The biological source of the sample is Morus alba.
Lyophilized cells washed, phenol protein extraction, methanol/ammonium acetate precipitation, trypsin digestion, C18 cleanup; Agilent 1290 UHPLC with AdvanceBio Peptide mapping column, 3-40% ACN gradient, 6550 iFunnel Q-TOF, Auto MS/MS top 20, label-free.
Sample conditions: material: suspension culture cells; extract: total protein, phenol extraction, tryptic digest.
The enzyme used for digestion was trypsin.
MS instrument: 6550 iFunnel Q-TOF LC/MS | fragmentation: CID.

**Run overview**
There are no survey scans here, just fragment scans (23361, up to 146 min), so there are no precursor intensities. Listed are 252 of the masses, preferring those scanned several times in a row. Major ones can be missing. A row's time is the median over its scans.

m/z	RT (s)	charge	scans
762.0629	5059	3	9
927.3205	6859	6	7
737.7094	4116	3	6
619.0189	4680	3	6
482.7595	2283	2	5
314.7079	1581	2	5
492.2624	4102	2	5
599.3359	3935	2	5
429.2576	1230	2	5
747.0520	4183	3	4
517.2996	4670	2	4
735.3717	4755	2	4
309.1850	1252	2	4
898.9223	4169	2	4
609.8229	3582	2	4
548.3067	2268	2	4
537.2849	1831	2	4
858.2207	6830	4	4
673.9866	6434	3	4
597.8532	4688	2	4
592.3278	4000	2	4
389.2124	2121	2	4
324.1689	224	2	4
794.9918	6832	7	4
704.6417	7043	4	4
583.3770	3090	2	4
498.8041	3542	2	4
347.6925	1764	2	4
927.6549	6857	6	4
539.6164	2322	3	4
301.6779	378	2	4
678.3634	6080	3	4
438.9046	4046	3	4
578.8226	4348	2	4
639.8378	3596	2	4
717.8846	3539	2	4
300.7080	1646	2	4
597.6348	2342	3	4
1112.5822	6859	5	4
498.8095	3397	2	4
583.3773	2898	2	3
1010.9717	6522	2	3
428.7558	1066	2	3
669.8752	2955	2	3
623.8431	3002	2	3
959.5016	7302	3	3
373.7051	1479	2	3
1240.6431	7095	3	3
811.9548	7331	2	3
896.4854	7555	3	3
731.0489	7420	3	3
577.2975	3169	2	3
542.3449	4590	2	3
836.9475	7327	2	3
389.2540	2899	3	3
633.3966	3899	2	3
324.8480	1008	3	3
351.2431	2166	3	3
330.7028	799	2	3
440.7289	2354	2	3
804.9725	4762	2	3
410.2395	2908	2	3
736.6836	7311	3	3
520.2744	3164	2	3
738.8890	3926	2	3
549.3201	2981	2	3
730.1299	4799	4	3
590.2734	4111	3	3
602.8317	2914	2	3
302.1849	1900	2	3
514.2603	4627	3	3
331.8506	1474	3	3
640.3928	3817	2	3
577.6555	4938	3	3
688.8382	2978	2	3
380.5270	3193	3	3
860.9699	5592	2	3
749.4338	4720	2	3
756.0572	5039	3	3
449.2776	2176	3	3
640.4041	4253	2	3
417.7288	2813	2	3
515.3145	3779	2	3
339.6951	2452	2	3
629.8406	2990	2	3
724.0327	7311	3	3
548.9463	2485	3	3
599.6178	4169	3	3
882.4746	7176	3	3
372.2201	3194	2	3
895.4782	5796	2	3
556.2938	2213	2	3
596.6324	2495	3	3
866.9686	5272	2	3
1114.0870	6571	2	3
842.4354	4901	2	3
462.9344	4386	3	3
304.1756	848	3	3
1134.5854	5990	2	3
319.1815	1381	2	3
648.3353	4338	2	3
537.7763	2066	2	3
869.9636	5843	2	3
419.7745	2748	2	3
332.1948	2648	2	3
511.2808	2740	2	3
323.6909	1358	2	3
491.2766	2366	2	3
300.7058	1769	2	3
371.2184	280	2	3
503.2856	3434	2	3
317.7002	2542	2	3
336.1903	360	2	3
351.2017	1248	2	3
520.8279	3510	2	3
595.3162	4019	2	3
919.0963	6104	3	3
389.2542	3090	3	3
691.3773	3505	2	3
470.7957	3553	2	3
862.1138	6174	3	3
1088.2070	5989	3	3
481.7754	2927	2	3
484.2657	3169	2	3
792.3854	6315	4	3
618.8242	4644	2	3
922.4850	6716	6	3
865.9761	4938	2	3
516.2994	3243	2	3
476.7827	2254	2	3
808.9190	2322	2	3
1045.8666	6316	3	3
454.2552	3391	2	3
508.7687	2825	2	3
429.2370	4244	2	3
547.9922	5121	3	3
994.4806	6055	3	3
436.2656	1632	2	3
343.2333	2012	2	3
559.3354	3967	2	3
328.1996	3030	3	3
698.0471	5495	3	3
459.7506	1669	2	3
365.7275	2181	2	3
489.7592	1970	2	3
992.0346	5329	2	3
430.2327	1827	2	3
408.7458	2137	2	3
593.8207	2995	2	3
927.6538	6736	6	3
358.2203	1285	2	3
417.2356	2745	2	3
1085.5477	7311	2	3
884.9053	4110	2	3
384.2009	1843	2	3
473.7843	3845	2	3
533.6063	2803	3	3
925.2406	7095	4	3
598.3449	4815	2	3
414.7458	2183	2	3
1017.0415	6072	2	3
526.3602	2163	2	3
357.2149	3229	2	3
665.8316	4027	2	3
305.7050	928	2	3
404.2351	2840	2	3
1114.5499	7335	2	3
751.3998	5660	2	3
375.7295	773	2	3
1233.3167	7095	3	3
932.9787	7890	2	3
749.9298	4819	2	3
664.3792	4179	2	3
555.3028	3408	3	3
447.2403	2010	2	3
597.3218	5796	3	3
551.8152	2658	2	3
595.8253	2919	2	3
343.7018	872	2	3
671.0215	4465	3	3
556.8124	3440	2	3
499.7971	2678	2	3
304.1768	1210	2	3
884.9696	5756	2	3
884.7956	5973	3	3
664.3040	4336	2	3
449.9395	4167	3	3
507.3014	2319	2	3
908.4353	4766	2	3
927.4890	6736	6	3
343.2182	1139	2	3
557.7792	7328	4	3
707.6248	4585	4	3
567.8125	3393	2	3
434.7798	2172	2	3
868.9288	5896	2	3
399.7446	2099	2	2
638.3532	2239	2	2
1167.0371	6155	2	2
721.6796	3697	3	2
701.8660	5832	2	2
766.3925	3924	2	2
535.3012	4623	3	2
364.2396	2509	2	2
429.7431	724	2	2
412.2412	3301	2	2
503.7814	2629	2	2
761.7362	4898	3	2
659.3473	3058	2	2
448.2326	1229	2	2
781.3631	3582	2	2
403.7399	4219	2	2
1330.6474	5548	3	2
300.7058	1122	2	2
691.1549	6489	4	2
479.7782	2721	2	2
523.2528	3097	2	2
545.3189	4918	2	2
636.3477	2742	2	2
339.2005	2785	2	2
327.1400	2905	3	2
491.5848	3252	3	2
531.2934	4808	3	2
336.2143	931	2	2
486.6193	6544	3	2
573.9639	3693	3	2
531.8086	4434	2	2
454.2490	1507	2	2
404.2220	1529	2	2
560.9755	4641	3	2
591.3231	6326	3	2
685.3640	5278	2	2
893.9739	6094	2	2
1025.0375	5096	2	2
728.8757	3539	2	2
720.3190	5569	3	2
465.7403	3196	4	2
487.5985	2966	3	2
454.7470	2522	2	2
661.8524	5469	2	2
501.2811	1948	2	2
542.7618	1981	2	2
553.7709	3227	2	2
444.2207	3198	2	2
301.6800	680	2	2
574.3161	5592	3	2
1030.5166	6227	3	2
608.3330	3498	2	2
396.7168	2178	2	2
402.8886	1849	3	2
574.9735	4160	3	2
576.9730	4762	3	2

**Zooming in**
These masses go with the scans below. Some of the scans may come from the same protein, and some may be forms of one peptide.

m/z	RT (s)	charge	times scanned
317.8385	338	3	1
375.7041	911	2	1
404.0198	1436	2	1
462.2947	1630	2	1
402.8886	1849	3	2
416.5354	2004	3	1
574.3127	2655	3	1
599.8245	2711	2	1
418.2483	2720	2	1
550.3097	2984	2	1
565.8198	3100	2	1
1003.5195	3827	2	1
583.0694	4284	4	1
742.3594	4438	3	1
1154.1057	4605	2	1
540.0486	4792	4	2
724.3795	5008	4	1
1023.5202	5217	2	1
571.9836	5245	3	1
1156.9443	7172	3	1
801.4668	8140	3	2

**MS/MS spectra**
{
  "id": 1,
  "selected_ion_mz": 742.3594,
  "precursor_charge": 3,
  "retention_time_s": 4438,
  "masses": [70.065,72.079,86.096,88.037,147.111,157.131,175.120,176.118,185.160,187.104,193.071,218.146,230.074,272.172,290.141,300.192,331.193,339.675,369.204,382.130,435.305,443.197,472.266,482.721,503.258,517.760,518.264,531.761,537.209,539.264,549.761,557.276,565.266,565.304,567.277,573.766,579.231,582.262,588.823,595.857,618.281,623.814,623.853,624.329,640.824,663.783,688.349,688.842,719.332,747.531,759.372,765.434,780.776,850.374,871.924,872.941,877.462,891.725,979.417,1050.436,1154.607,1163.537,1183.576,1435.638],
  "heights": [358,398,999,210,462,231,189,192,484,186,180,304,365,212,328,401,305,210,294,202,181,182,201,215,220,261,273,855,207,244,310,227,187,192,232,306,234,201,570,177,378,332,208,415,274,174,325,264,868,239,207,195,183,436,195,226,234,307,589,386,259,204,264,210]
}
Interpreted peaks: 175.120 = y1 +R, 290.141 = y2 +D, 503.258 = y5 +GGV, 618.281 = y6 +D, 719.332 = y7 +T, 850.374 = y8 +M, 979.417 = y9 +E, 1050.436 = y10 +A, 1163.537 = y11 +I, 582.262 = y11++, 382.130 = b3 +DHE, 531.761 = b9++, 623.814 = b11++ +IA, 688.349 = b12++ +E, 573.766 = y11-NH3++, 70.065 = imm P, 72.079 = imm V, 86.096 = imm L/I
Interpretation: DHEKPVQEVIAEMTDGGVDR - 99%

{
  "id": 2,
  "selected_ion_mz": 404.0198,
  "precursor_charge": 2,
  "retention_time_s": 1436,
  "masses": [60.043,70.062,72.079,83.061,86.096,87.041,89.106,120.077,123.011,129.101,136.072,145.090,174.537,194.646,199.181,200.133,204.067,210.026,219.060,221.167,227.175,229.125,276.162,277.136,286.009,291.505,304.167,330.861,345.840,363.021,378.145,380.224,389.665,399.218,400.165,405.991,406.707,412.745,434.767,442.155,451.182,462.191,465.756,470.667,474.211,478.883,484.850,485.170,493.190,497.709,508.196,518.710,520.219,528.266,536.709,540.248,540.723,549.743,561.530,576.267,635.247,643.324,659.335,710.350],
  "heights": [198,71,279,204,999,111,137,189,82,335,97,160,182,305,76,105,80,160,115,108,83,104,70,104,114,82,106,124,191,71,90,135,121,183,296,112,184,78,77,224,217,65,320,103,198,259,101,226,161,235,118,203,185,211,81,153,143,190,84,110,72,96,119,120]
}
Interpreted peaks: none
Interpretation: no confident match

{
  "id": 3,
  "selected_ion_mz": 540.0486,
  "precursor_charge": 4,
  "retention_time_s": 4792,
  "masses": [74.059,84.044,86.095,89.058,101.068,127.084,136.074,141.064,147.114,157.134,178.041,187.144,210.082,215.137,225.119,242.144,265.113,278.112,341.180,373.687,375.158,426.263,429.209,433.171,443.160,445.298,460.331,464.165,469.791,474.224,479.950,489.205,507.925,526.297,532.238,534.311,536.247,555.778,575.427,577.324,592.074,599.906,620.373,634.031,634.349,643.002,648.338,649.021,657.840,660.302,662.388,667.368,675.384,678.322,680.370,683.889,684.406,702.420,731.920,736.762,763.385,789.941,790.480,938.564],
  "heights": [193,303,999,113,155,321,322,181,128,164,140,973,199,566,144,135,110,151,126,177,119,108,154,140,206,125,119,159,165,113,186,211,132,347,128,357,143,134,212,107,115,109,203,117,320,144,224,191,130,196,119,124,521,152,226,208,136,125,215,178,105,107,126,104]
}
Interpreted peaks: none
Interpretation: no reliable match

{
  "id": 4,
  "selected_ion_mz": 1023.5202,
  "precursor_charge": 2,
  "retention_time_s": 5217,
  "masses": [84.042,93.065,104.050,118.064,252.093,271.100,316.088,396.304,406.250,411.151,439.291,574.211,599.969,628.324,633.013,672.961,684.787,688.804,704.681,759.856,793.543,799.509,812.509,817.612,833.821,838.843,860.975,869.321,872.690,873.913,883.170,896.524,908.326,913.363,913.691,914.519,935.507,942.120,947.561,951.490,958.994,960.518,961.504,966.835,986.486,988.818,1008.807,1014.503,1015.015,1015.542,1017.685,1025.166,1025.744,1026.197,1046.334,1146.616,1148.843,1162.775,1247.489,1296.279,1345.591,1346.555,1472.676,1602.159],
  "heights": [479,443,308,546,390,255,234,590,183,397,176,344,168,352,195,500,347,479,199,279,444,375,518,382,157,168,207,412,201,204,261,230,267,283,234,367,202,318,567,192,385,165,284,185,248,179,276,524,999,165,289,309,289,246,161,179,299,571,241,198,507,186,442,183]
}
Interpreted peaks: none
Interpretation: unassigned

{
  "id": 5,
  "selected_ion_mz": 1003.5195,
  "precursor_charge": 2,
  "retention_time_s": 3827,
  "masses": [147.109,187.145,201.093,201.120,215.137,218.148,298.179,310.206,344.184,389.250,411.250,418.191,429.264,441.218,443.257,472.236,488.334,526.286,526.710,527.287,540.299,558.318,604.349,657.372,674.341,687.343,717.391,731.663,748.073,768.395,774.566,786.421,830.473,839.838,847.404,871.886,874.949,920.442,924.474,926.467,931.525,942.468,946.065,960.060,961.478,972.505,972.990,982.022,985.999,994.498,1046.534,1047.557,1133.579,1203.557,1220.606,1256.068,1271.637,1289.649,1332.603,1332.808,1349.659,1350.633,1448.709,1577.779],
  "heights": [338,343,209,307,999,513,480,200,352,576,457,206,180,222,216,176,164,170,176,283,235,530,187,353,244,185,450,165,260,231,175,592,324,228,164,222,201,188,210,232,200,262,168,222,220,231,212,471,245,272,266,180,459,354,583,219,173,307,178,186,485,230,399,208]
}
Interpreted peaks: 218.148 = y2 +AK, 389.250 = y3 +K[Carbamyl], 717.391 = y6 +DNV, 830.473 = y7 +I, 931.525 = y8 +T, 1046.534 = y9 +D, 1133.579 = y10 +S, 1220.606 = y11 +S, 1349.659 = y12 +E, 1448.709 = y13 +V, 1577.779 = y14 +E, 215.137 = b2 +TI, 429.264 = b4 +TL, 558.318 = b5 +E, 657.372 = b6 +V, 786.421 = b7 +E, 1289.649 = b12, 201.120 = y2-NH3, 1332.603 = y12-NH3, 298.179 = b3-H2O, 540.299 = b5-H2O, 942.468 = b9-H2O, 1271.637 = b12-H2O, 187.145 = a2, 994.498 = prec-H2O++, 344.184 = int(TLE)
Interpretation: TITLEVESSDTIDNVK[Carbamyl]AK - 90%

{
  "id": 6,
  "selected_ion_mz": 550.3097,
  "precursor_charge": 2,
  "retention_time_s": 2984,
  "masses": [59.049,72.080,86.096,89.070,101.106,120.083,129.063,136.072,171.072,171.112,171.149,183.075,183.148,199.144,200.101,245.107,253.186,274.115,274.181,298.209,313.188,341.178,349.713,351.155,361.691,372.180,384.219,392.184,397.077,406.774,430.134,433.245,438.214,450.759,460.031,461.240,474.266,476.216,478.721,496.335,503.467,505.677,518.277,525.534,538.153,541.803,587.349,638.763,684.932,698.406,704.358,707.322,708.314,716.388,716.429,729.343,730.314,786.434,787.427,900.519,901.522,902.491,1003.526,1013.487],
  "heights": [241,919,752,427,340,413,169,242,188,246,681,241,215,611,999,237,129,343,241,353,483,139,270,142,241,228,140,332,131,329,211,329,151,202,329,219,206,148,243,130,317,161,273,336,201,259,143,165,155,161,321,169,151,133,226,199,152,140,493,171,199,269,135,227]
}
Interpreted peaks: 474.266 = y4, 587.349 = y5 +L, 716.388 = y6 +E, 787.427 = y7 +A, 900.519 = y8 +L, 450.759 = y8++, 200.101 = b2 +AQ, 313.188 = b3 +L, 384.219 = b4 +A, 183.075 = b2-NH3, 541.803 = prec-NH3++, 72.080 = imm V, 86.096 = imm L/I
Interpretation: AQLAELEAVR - 98%

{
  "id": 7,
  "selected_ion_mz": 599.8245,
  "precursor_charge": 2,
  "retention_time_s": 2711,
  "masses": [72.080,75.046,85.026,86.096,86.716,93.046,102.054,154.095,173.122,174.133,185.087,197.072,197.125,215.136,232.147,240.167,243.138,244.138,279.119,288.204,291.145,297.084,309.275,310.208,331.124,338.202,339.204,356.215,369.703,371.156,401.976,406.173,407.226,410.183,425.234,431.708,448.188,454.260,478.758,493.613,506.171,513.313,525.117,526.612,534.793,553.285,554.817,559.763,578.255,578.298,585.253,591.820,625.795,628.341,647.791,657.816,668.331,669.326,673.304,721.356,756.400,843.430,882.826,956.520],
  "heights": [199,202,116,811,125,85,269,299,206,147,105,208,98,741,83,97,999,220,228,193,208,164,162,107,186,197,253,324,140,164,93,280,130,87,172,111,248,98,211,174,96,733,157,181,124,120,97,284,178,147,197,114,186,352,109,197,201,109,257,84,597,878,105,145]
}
Interpreted peaks: 513.313 = y5, 628.341 = y6 +D, 756.400 = y7 +Q, 843.430 = y8 +S, 956.520 = y9 +L, 478.758 = y9++, 243.138 = b2 +EL, 356.215 = b3 +L, 369.703 = y7-H2O++, 338.202 = b3-H2O, 425.234 = b4-H2O, 668.331 = b6-H2O, 102.054 = a1, 215.136 = a2, 331.124 = int(SQD), 339.204 = int(PGLA), 86.096 = imm L/I
Interpretation: ELLSQDPGLAR - 99%

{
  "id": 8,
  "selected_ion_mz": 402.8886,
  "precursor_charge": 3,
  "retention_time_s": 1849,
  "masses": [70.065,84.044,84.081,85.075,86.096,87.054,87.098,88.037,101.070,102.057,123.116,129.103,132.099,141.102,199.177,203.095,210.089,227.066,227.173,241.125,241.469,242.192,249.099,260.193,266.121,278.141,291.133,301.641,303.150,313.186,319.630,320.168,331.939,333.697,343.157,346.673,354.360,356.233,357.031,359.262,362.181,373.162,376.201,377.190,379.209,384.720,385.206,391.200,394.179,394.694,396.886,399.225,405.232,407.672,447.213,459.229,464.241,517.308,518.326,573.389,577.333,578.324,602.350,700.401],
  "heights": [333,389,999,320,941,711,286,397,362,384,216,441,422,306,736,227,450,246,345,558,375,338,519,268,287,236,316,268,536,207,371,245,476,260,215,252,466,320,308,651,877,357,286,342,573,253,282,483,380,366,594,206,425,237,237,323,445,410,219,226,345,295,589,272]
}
Interpreted peaks: 260.193 = y2 +LK, 359.262 = y3 +V, 602.350 = y5 +DQ, 266.121 = b2 +QH, 379.209 = b3 +I, 303.150 = b5++ +PE, 249.099 = b2-NH3, 362.181 = b3-NH3, 459.229 = b4-NH3, 101.070 = a1, 396.886 = prec-H2O+++, 343.157 = int(DQV), 70.065 = imm P, 84.044 = imm E-H2O, 84.081 = imm K-NH3, 86.096 = imm L/I, 88.037 = imm D
Interpretation: QHIPEDQVLK - 95%

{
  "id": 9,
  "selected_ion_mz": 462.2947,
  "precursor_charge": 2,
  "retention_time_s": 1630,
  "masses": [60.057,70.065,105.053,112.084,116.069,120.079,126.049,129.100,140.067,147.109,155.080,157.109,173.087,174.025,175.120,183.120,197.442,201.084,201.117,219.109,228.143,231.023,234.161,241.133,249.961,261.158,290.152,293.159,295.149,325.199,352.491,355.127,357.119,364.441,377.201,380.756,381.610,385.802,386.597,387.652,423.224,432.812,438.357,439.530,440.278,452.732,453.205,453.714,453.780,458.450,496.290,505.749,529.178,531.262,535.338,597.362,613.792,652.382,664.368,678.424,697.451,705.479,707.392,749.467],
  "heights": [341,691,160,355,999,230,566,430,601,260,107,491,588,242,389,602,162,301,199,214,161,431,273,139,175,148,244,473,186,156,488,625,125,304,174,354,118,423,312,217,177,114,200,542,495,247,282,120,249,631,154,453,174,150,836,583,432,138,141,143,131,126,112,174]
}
Interpreted peaks: 175.120 = y1 +R, 228.143 = b2 +RA, 325.199 = b3 +P, 535.338 = b5 +PL, 749.467 = b7 +LT, 157.109 = y1-H2O, 678.424 = y6-H2O, 453.780 = prec-NH3++, 70.065 = imm P
Interpretation: RAPPLLTR - 90%

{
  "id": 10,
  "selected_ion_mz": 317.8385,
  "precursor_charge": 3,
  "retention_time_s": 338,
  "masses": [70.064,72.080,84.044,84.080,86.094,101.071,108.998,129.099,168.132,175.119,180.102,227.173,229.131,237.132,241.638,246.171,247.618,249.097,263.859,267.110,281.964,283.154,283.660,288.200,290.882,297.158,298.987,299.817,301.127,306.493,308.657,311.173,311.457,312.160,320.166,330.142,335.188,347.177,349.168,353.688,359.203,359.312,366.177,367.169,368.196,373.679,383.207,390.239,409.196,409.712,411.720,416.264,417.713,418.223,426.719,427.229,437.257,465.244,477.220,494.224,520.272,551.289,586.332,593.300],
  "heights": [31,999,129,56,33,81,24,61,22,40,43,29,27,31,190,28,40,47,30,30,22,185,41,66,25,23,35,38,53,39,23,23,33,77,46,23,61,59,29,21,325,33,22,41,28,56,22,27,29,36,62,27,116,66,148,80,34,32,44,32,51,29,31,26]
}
Interpreted peaks: 175.119 = y1 +R, 359.203 = y3 +PS, 586.332 = y5 +VQ, 426.719 = y7++ +EH, 366.177 = b3 +VEH, 465.244 = b4 +V, 593.300 = b5 +Q, 297.158 = b5++, 353.688 = y6-NH3++, 417.713 = y7-H2O++, 312.160 = prec-NH3+++, 237.132 = int(HV), 249.097 = int(EH-H2O), 267.110 = int(EH), 70.064 = imm P, 72.080 = imm V, 84.044 = imm E-H2O, 101.071 = imm Q
Interpretation: VEHVQPSR - 90%

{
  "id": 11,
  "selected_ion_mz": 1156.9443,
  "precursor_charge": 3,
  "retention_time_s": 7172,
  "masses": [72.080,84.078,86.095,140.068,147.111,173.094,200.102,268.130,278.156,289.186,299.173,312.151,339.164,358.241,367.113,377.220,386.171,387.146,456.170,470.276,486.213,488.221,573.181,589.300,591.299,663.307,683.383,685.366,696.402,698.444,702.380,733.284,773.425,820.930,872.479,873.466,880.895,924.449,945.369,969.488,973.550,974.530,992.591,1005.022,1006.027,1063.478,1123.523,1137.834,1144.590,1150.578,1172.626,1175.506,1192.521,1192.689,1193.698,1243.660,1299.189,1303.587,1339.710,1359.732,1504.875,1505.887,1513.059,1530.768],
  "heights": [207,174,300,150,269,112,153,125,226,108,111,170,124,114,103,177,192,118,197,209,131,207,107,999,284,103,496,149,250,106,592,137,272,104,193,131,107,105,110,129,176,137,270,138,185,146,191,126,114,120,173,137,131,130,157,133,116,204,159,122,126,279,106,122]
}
Interpreted peaks: 147.111 = y1 +K, 278.156 = y2 +M, 377.220 = y3 +V, 589.300 = y5 +PD, 702.380 = y6 +L, 773.425 = y7 +A, 872.479 = y8 +V, 973.550 = y9 +T, 1172.626 = y11 +AQ, 1299.189 = b26++, 685.366 = y6-NH3, 1339.710 = b27-H2O++, 72.080 = imm V, 86.095 = imm L/I
Interpretation: AATAAVRPLVTVQALEGD[Methyl]MATDTAQTVALPDVMK - 10%; else AATAAVRPLVTVQALEGDMATD[Methyl]TAQTVALPDVMK - 10%; else AATAAVRPLVTVQALE[Methyl]GDMATDTAQTVALPDVMK - 10%
Positional isomers that this scan does not fully resolve.

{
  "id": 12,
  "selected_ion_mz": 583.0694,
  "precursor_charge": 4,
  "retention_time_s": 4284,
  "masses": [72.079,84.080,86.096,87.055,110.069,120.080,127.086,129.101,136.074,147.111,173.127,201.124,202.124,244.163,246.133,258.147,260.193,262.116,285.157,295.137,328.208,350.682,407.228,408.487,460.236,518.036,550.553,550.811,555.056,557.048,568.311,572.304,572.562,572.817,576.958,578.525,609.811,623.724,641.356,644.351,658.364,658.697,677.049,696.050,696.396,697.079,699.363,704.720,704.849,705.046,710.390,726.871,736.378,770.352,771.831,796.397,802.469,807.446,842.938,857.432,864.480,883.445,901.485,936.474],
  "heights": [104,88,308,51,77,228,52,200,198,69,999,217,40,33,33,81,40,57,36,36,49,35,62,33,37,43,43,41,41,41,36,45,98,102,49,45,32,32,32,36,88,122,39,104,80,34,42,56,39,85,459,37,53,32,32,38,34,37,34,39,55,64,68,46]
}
Interpreted peaks: 147.111 = y1 +K, 260.193 = y2 +I, 726.871 = y14++, 901.485 = y17++ +LVH, 658.364 = y18+++ +K[Carbamyl], 710.390 = y20+++ +GV, 201.124 = b2 +SL, 258.147 = b3 +G, 129.101 = y1-H2O, 572.817 = b11-H2O++, 173.127 = a2, 285.157 = int(VNA), 72.079 = imm V, 84.080 = imm K-NH3, 86.096 = imm L/I, 87.055 = imm N, 110.069 = imm H, 658.697 = y18+++ isotope
Interpretation: SLGVK[Carbamyl]LVHGDLNDHGSLVNAIK - 30%

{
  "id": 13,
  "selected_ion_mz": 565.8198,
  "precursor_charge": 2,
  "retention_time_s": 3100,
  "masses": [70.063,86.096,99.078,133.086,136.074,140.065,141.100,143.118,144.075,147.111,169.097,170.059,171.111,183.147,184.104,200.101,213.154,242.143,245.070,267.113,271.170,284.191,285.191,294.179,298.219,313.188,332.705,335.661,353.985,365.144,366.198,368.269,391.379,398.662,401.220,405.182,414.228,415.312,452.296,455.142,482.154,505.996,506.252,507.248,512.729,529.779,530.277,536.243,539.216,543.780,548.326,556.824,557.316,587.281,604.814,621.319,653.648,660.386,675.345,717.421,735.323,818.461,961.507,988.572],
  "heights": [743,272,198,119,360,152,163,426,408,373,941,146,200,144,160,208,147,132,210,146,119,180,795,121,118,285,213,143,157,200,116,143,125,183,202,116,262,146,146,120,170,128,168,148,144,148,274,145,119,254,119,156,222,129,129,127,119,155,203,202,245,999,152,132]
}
Interpreted peaks: 147.111 = y1 +K, 660.386 = y6, 717.421 = y7 +G, 818.461 = y8 +T, 988.572 = y10 +GI, 200.101 = b3 +AAG, 313.188 = b4 +I, 414.228 = b5 +T, 530.277 = y5-NH3, 401.220 = y8-NH3++, 285.191 = a4, 556.824 = prec-H2O++, 557.316 = prec-NH3++, 86.096 = imm L/I
Interpretation: AAGITGIEIGTK - 90%

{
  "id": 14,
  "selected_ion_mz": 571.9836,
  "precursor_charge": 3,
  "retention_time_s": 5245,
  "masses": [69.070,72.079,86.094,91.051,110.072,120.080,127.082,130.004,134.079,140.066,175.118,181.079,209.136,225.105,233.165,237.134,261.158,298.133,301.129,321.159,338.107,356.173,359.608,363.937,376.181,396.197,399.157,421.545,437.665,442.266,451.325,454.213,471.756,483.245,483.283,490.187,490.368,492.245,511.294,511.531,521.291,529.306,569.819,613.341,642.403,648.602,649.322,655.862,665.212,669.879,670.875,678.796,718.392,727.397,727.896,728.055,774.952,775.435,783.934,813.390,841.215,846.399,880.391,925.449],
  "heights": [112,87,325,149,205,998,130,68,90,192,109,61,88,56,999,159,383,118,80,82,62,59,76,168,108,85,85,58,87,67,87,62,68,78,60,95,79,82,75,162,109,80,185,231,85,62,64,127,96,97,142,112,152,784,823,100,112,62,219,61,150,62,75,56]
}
Interpreted peaks: 175.118 = y1 +R, 529.306 = y5, 642.403 = y6 +L, 471.756 = y8++ +HY, 521.291 = y9++ +V, 569.819 = y10++ +P, 613.341 = y11++ +S, 669.879 = y12++ +L, 727.397 = y13++ +D, 783.934 = y14++ +L, 261.158 = b2 +FL, 376.181 = b3 +D, 511.294 = y5-H2O, 718.392 = y13-H2O++, 775.435 = y14-NH3++, 233.165 = a2, 237.134 = int(VH), 301.129 = int(HY), 72.079 = imm V, 86.094 = imm L/I, 110.072 = imm H, 120.080 = imm F, 727.896 = y13++ isotope
Interpretation: FLDLSPVHYLSGPIR - 99%

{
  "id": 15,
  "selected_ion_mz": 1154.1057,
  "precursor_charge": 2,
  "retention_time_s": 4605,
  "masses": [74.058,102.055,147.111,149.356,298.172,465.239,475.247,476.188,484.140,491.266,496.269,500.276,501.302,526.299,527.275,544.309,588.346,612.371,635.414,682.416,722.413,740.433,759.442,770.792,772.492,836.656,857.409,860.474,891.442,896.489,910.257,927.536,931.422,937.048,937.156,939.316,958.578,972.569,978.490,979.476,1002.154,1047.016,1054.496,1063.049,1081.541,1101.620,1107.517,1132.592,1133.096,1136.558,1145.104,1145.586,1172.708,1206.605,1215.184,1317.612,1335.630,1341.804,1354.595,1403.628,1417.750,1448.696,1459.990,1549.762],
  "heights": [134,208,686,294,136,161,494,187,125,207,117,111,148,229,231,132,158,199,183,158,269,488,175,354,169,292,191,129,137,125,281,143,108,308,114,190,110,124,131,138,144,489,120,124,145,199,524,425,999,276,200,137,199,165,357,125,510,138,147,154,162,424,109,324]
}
Interpreted peaks: 147.111 = y1 +K, 475.247 = y4 +DNV, 588.346 = y5 +I, 891.442 = y8 +SDT, 978.490 = y9 +S, 1107.517 = y10 +E, 1206.605 = y11 +V, 1335.630 = y12 +E, 1448.696 = y13 +L, 1549.762 = y14 +T, 1047.016 = y19++, 544.309 = b5, 972.569 = b9, 1101.620 = b10 +E, 1317.612 = y12-H2O, 298.172 = b3-H2O, 526.299 = b5-H2O, 527.275 = b5-NH3, 740.433 = b7-H2O, 1145.104 = prec-H2O++, 1145.586 = prec-NH3++, 102.055 = imm E
Interpretation: TLTGK[Carbamyl]TITLEVESSDTIDNVK - 90%

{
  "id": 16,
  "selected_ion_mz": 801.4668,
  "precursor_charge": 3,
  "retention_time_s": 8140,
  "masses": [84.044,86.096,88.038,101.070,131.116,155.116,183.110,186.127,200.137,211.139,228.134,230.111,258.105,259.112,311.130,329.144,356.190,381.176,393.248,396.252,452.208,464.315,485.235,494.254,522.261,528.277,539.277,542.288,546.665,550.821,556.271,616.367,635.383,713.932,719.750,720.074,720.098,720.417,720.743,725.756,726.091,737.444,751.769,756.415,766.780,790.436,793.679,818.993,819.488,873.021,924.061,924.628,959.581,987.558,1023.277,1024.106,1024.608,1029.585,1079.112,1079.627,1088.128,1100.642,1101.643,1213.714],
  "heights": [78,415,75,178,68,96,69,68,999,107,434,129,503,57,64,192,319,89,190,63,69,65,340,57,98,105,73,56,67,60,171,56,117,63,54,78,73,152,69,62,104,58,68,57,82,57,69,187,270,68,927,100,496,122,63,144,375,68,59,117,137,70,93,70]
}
Interpreted peaks: 393.248 = y3 +FVK, 987.558 = y9, 1100.642 = y10 +L, 550.821 = y10++, 1213.714 = y11 +I, 713.932 = y13++ +NV, 818.993 = y15++ +PL, 924.061 = y17++ +PL, 959.581 = y18++ +A, 1024.106 = y19++ +E, 1088.128 = y20++ +Q, 725.756 = y20+++, 228.134 = b2 +NI, 356.190 = b3 +Q, 485.235 = b4 +E, 556.271 = b5 +A, 1079.112 = b20++, 1079.627 = y20-NH3++, 200.137 = a2, 528.277 = a5, 230.111 = int(QE-CO), 258.105 = int(QE), 329.144 = int(QEA), 84.044 = imm E-H2O, 86.096 = imm L/I, 101.070 = imm Q, 726.091 = y20+++ isotope, 819.488 = y15++ isotope, 1101.643 = y10 isotope
Interpretation: NIQEAPLPLNVILSISHAVFVK - 99%

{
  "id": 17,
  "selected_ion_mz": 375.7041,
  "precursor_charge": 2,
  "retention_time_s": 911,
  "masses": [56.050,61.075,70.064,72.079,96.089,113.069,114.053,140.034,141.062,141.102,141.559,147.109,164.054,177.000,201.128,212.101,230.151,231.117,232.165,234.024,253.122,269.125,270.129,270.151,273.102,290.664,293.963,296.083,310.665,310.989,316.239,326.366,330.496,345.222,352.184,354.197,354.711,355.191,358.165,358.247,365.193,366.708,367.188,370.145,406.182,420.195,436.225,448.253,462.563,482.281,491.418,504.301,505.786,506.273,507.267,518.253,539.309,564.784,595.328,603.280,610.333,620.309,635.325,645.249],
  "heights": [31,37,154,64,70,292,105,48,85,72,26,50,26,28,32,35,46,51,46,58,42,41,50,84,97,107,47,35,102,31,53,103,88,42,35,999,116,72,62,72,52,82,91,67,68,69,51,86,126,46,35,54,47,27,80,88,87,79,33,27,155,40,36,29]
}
Interpreted peaks: 345.222 = y3 +GLR, 482.281 = y4 +H, 539.309 = y5 +G, 270.151 = y5++, 610.333 = y6 +A, 212.101 = b2 +[Carbamyl]-PA, 269.125 = b3 +G, 406.182 = b4 +H, 113.069 = a1, 367.188 = prec-NH3++, 365.193 = int(GHGL), 70.064 = imm P
Interpretation: [Carbamyl]-PAGHGLR - 35%

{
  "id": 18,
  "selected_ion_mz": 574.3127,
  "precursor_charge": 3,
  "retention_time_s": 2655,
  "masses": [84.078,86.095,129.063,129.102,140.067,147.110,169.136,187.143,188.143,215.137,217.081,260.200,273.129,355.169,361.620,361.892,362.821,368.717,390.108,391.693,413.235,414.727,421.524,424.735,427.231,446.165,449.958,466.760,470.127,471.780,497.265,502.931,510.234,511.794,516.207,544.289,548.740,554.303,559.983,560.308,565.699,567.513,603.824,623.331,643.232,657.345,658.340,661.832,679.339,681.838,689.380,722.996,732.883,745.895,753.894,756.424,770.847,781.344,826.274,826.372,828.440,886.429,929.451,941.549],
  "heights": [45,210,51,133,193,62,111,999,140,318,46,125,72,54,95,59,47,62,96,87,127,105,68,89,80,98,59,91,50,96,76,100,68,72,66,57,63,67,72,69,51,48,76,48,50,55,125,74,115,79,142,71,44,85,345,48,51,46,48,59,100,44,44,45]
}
Interpreted peaks: 147.110 = y1 +K, 260.200 = y2 +L, 828.440 = y7, 414.727 = y7++, 941.549 = y8 +I, 603.824 = y10++ +QH, 689.380 = y11++ +K[Carbamyl], 753.894 = y12++ +E, 502.931 = y12+++, 215.137 = b2 +TI, 681.838 = b11++, 129.102 = y1-H2O, 497.265 = b4-H2O, 187.143 = a2, 86.095 = imm L/I
Interpretation: TIEK[Carbamyl]QHIPEDQVLK - 90%

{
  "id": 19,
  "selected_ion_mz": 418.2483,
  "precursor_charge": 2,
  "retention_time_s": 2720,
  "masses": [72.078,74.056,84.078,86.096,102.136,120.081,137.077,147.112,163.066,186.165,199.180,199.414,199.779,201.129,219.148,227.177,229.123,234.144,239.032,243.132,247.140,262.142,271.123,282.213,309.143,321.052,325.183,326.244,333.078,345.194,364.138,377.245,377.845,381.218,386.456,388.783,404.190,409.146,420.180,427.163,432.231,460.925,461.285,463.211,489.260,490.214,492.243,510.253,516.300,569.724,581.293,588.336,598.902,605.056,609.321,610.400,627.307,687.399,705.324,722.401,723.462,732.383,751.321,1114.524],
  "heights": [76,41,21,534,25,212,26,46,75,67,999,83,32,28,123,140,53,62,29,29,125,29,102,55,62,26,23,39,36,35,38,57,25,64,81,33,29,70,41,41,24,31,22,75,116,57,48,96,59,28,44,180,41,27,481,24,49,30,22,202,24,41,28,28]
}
Interpreted peaks: 147.112 = y1 +K, 234.144 = y2 +S, 381.218 = y3 +F, 510.253 = y4 +E, 609.321 = y5 +V, 722.401 = y6 +I, 227.177 = b2 +II, 326.244 = b3 +V, 492.243 = y4-H2O, 199.180 = a2, 72.078 = imm V, 86.096 = imm L/I, 120.081 = imm F
Interpretation: IIVEFSK - 99%

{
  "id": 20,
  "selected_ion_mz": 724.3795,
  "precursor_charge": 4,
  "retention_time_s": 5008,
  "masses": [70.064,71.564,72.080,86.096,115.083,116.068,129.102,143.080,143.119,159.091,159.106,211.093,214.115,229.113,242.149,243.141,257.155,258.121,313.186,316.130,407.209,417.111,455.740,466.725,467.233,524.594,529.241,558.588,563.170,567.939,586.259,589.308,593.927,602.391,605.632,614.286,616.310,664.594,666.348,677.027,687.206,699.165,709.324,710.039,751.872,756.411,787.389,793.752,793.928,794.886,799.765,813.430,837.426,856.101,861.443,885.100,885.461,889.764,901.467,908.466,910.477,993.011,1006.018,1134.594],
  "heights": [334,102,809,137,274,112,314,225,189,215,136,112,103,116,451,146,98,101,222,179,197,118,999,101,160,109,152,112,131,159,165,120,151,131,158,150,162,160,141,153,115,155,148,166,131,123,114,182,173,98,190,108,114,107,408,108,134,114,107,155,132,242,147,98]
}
Interpreted peaks: 813.430 = y7, 407.209 = y7++, 910.477 = y8 +P, 455.740 = y8++, 616.310 = y11++ +E[Cation:Na]VA, 794.886 = y14++ +EEV, 1006.018 = y18++, 756.411 = y21+++ +AGK, 861.443 = y23+++ +WE, 143.080 = b2 +AA, 242.149 = b3 +V, 313.186 = b4 +A, 993.011 = b19++, 258.121 = int(AW), 316.130 = int(WE), 70.064 = imm P, 72.080 = imm V, 86.096 = imm L/I, 159.091 = imm W
Interpretation: AAVAWEAGKPLVIEEVEVAPPQANEVR with a sodium ion in place of a proton (+21.982 Da); the site is not settled - 40%

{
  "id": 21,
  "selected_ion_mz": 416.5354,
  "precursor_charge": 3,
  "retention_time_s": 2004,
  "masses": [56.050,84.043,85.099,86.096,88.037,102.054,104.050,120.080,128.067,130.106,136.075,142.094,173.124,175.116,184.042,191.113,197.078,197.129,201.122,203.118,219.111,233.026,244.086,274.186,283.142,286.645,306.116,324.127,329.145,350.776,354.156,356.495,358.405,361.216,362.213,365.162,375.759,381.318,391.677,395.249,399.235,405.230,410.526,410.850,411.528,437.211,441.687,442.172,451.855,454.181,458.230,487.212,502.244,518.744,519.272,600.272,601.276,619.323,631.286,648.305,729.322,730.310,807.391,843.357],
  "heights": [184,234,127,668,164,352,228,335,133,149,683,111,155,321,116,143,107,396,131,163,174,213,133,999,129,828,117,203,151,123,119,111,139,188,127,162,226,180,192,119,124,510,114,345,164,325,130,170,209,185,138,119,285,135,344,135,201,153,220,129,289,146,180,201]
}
Interpreted peaks: 175.116 = y1 +R, 274.186 = y2 +V, 405.230 = y3 +M, 203.118 = y3++, 519.272 = y4 +N, 648.305 = y5 +E, 324.127 = b3 +GQ[Deamidated]H, 437.211 = b4 +L, 219.111 = b4++, 600.272 = b5 +Y, 729.322 = b6 +E, 365.162 = b6++, 843.357 = b7 +N, 502.244 = y4-NH3, 631.286 = y5-NH3, 306.116 = b3-H2O, 410.526 = prec-H2O+++, 410.850 = prec-NH3+++, 84.043 = imm E-H2O, 86.096 = imm L/I, 102.054 = imm E, 104.050 = imm M, 136.075 = imm Y
Interpretation: GQ[Deamidated]HLYENMVR - 98%

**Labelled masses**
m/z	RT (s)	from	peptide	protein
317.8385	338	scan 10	VEHVQPSR	60S ribosomal protein L21-2 (W9RQ16)
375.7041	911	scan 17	[Carbamyl]-PAGHGLR (only a guess)	60S ribosomal protein L21-2 (W9RQ16), if the peptide is right
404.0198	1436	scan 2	unknown	-
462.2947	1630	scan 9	RAPPLLTR	ureG
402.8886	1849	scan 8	QHIPEDQVLK	NmrA-like domain-containing protein (W9QRT5)
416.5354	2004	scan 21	GQ[Deamidated]HLYENMVR	Sialate O-acetylesterase domain-containing protein (W9S657)
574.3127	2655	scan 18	TIEK[Carbamyl]QHIPEDQVLK	NmrA-like domain-containing protein (W9QRT5)
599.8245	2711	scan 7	ELLSQDPGLAR	Prefoldin subunit 1 (W9RLK5)
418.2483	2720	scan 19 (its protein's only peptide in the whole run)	IIVEFSK	Serine/arginine-rich splicing factor 7 (W9QL34) (rests on one peptide)
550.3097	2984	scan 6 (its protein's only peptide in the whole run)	AQLAELEAVR	Protein BLISTER (W9QV30) (rests on one peptide)
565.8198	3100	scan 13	AAGITGIEIGTK	RNA and export factor-binding protein 2 (W9S960)
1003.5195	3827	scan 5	TITLEVESSDTIDNVK[Carbamyl]AK	Ubiquitin-40S ribosomal protein S27a (W9SLL1)
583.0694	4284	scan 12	SLGVK[Carbamyl]LVHGDLNDHGSLVNAIK (only a guess)	NmrA-like domain-containing protein (W9QRT5), if the peptide is right
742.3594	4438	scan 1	DHEKPVQEVIAEMTDGGVDR	Alcohol dehydrogenase 1 (W9SL73)
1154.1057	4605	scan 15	TLTGK[Carbamyl]TITLEVESSDTIDNVK	Ubiquitin-40S ribosomal protein S27a (W9SLL1)
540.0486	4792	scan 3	unknown	-
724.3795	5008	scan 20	AAVAWEAGKPLVIEEVEVAPPQANEVR with a sodium ion in place of a proton (+21.982 Da) (unlocalised) (only a guess)	Alcohol dehydrogenase 1 (W9SL73), if the peptide is right
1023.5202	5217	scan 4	unknown	-
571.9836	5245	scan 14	FLDLSPVHYLSGPIR	Formamidase (W9QLK7)
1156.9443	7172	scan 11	AATAAVRPLVTVQALEGD[Methyl]MATDTAQTVALPDVMK (only a guess)	60S ribosomal protein L4 (W9S2S7), if the peptide is right
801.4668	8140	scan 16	NIQEAPLPLNVILSISHAVFVK	NmrA-like domain-containing protein (W9QRT5)

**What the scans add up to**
- Scans 5 and 15: 2 peptides of Ubiquitin-40S ribosomal protein S27a (L484_024415, W9SLL1, Morus notabilis). These scans cover residues 7-29 of its 149 residues.
- Scans 8, 16 and 18: 3 peptides of NmrA-like domain-containing protein (L484_018564, W9QRT5, Morus notabilis). These scans cover residues 339-374 of its 410 residues. Scan 12 may belong here too.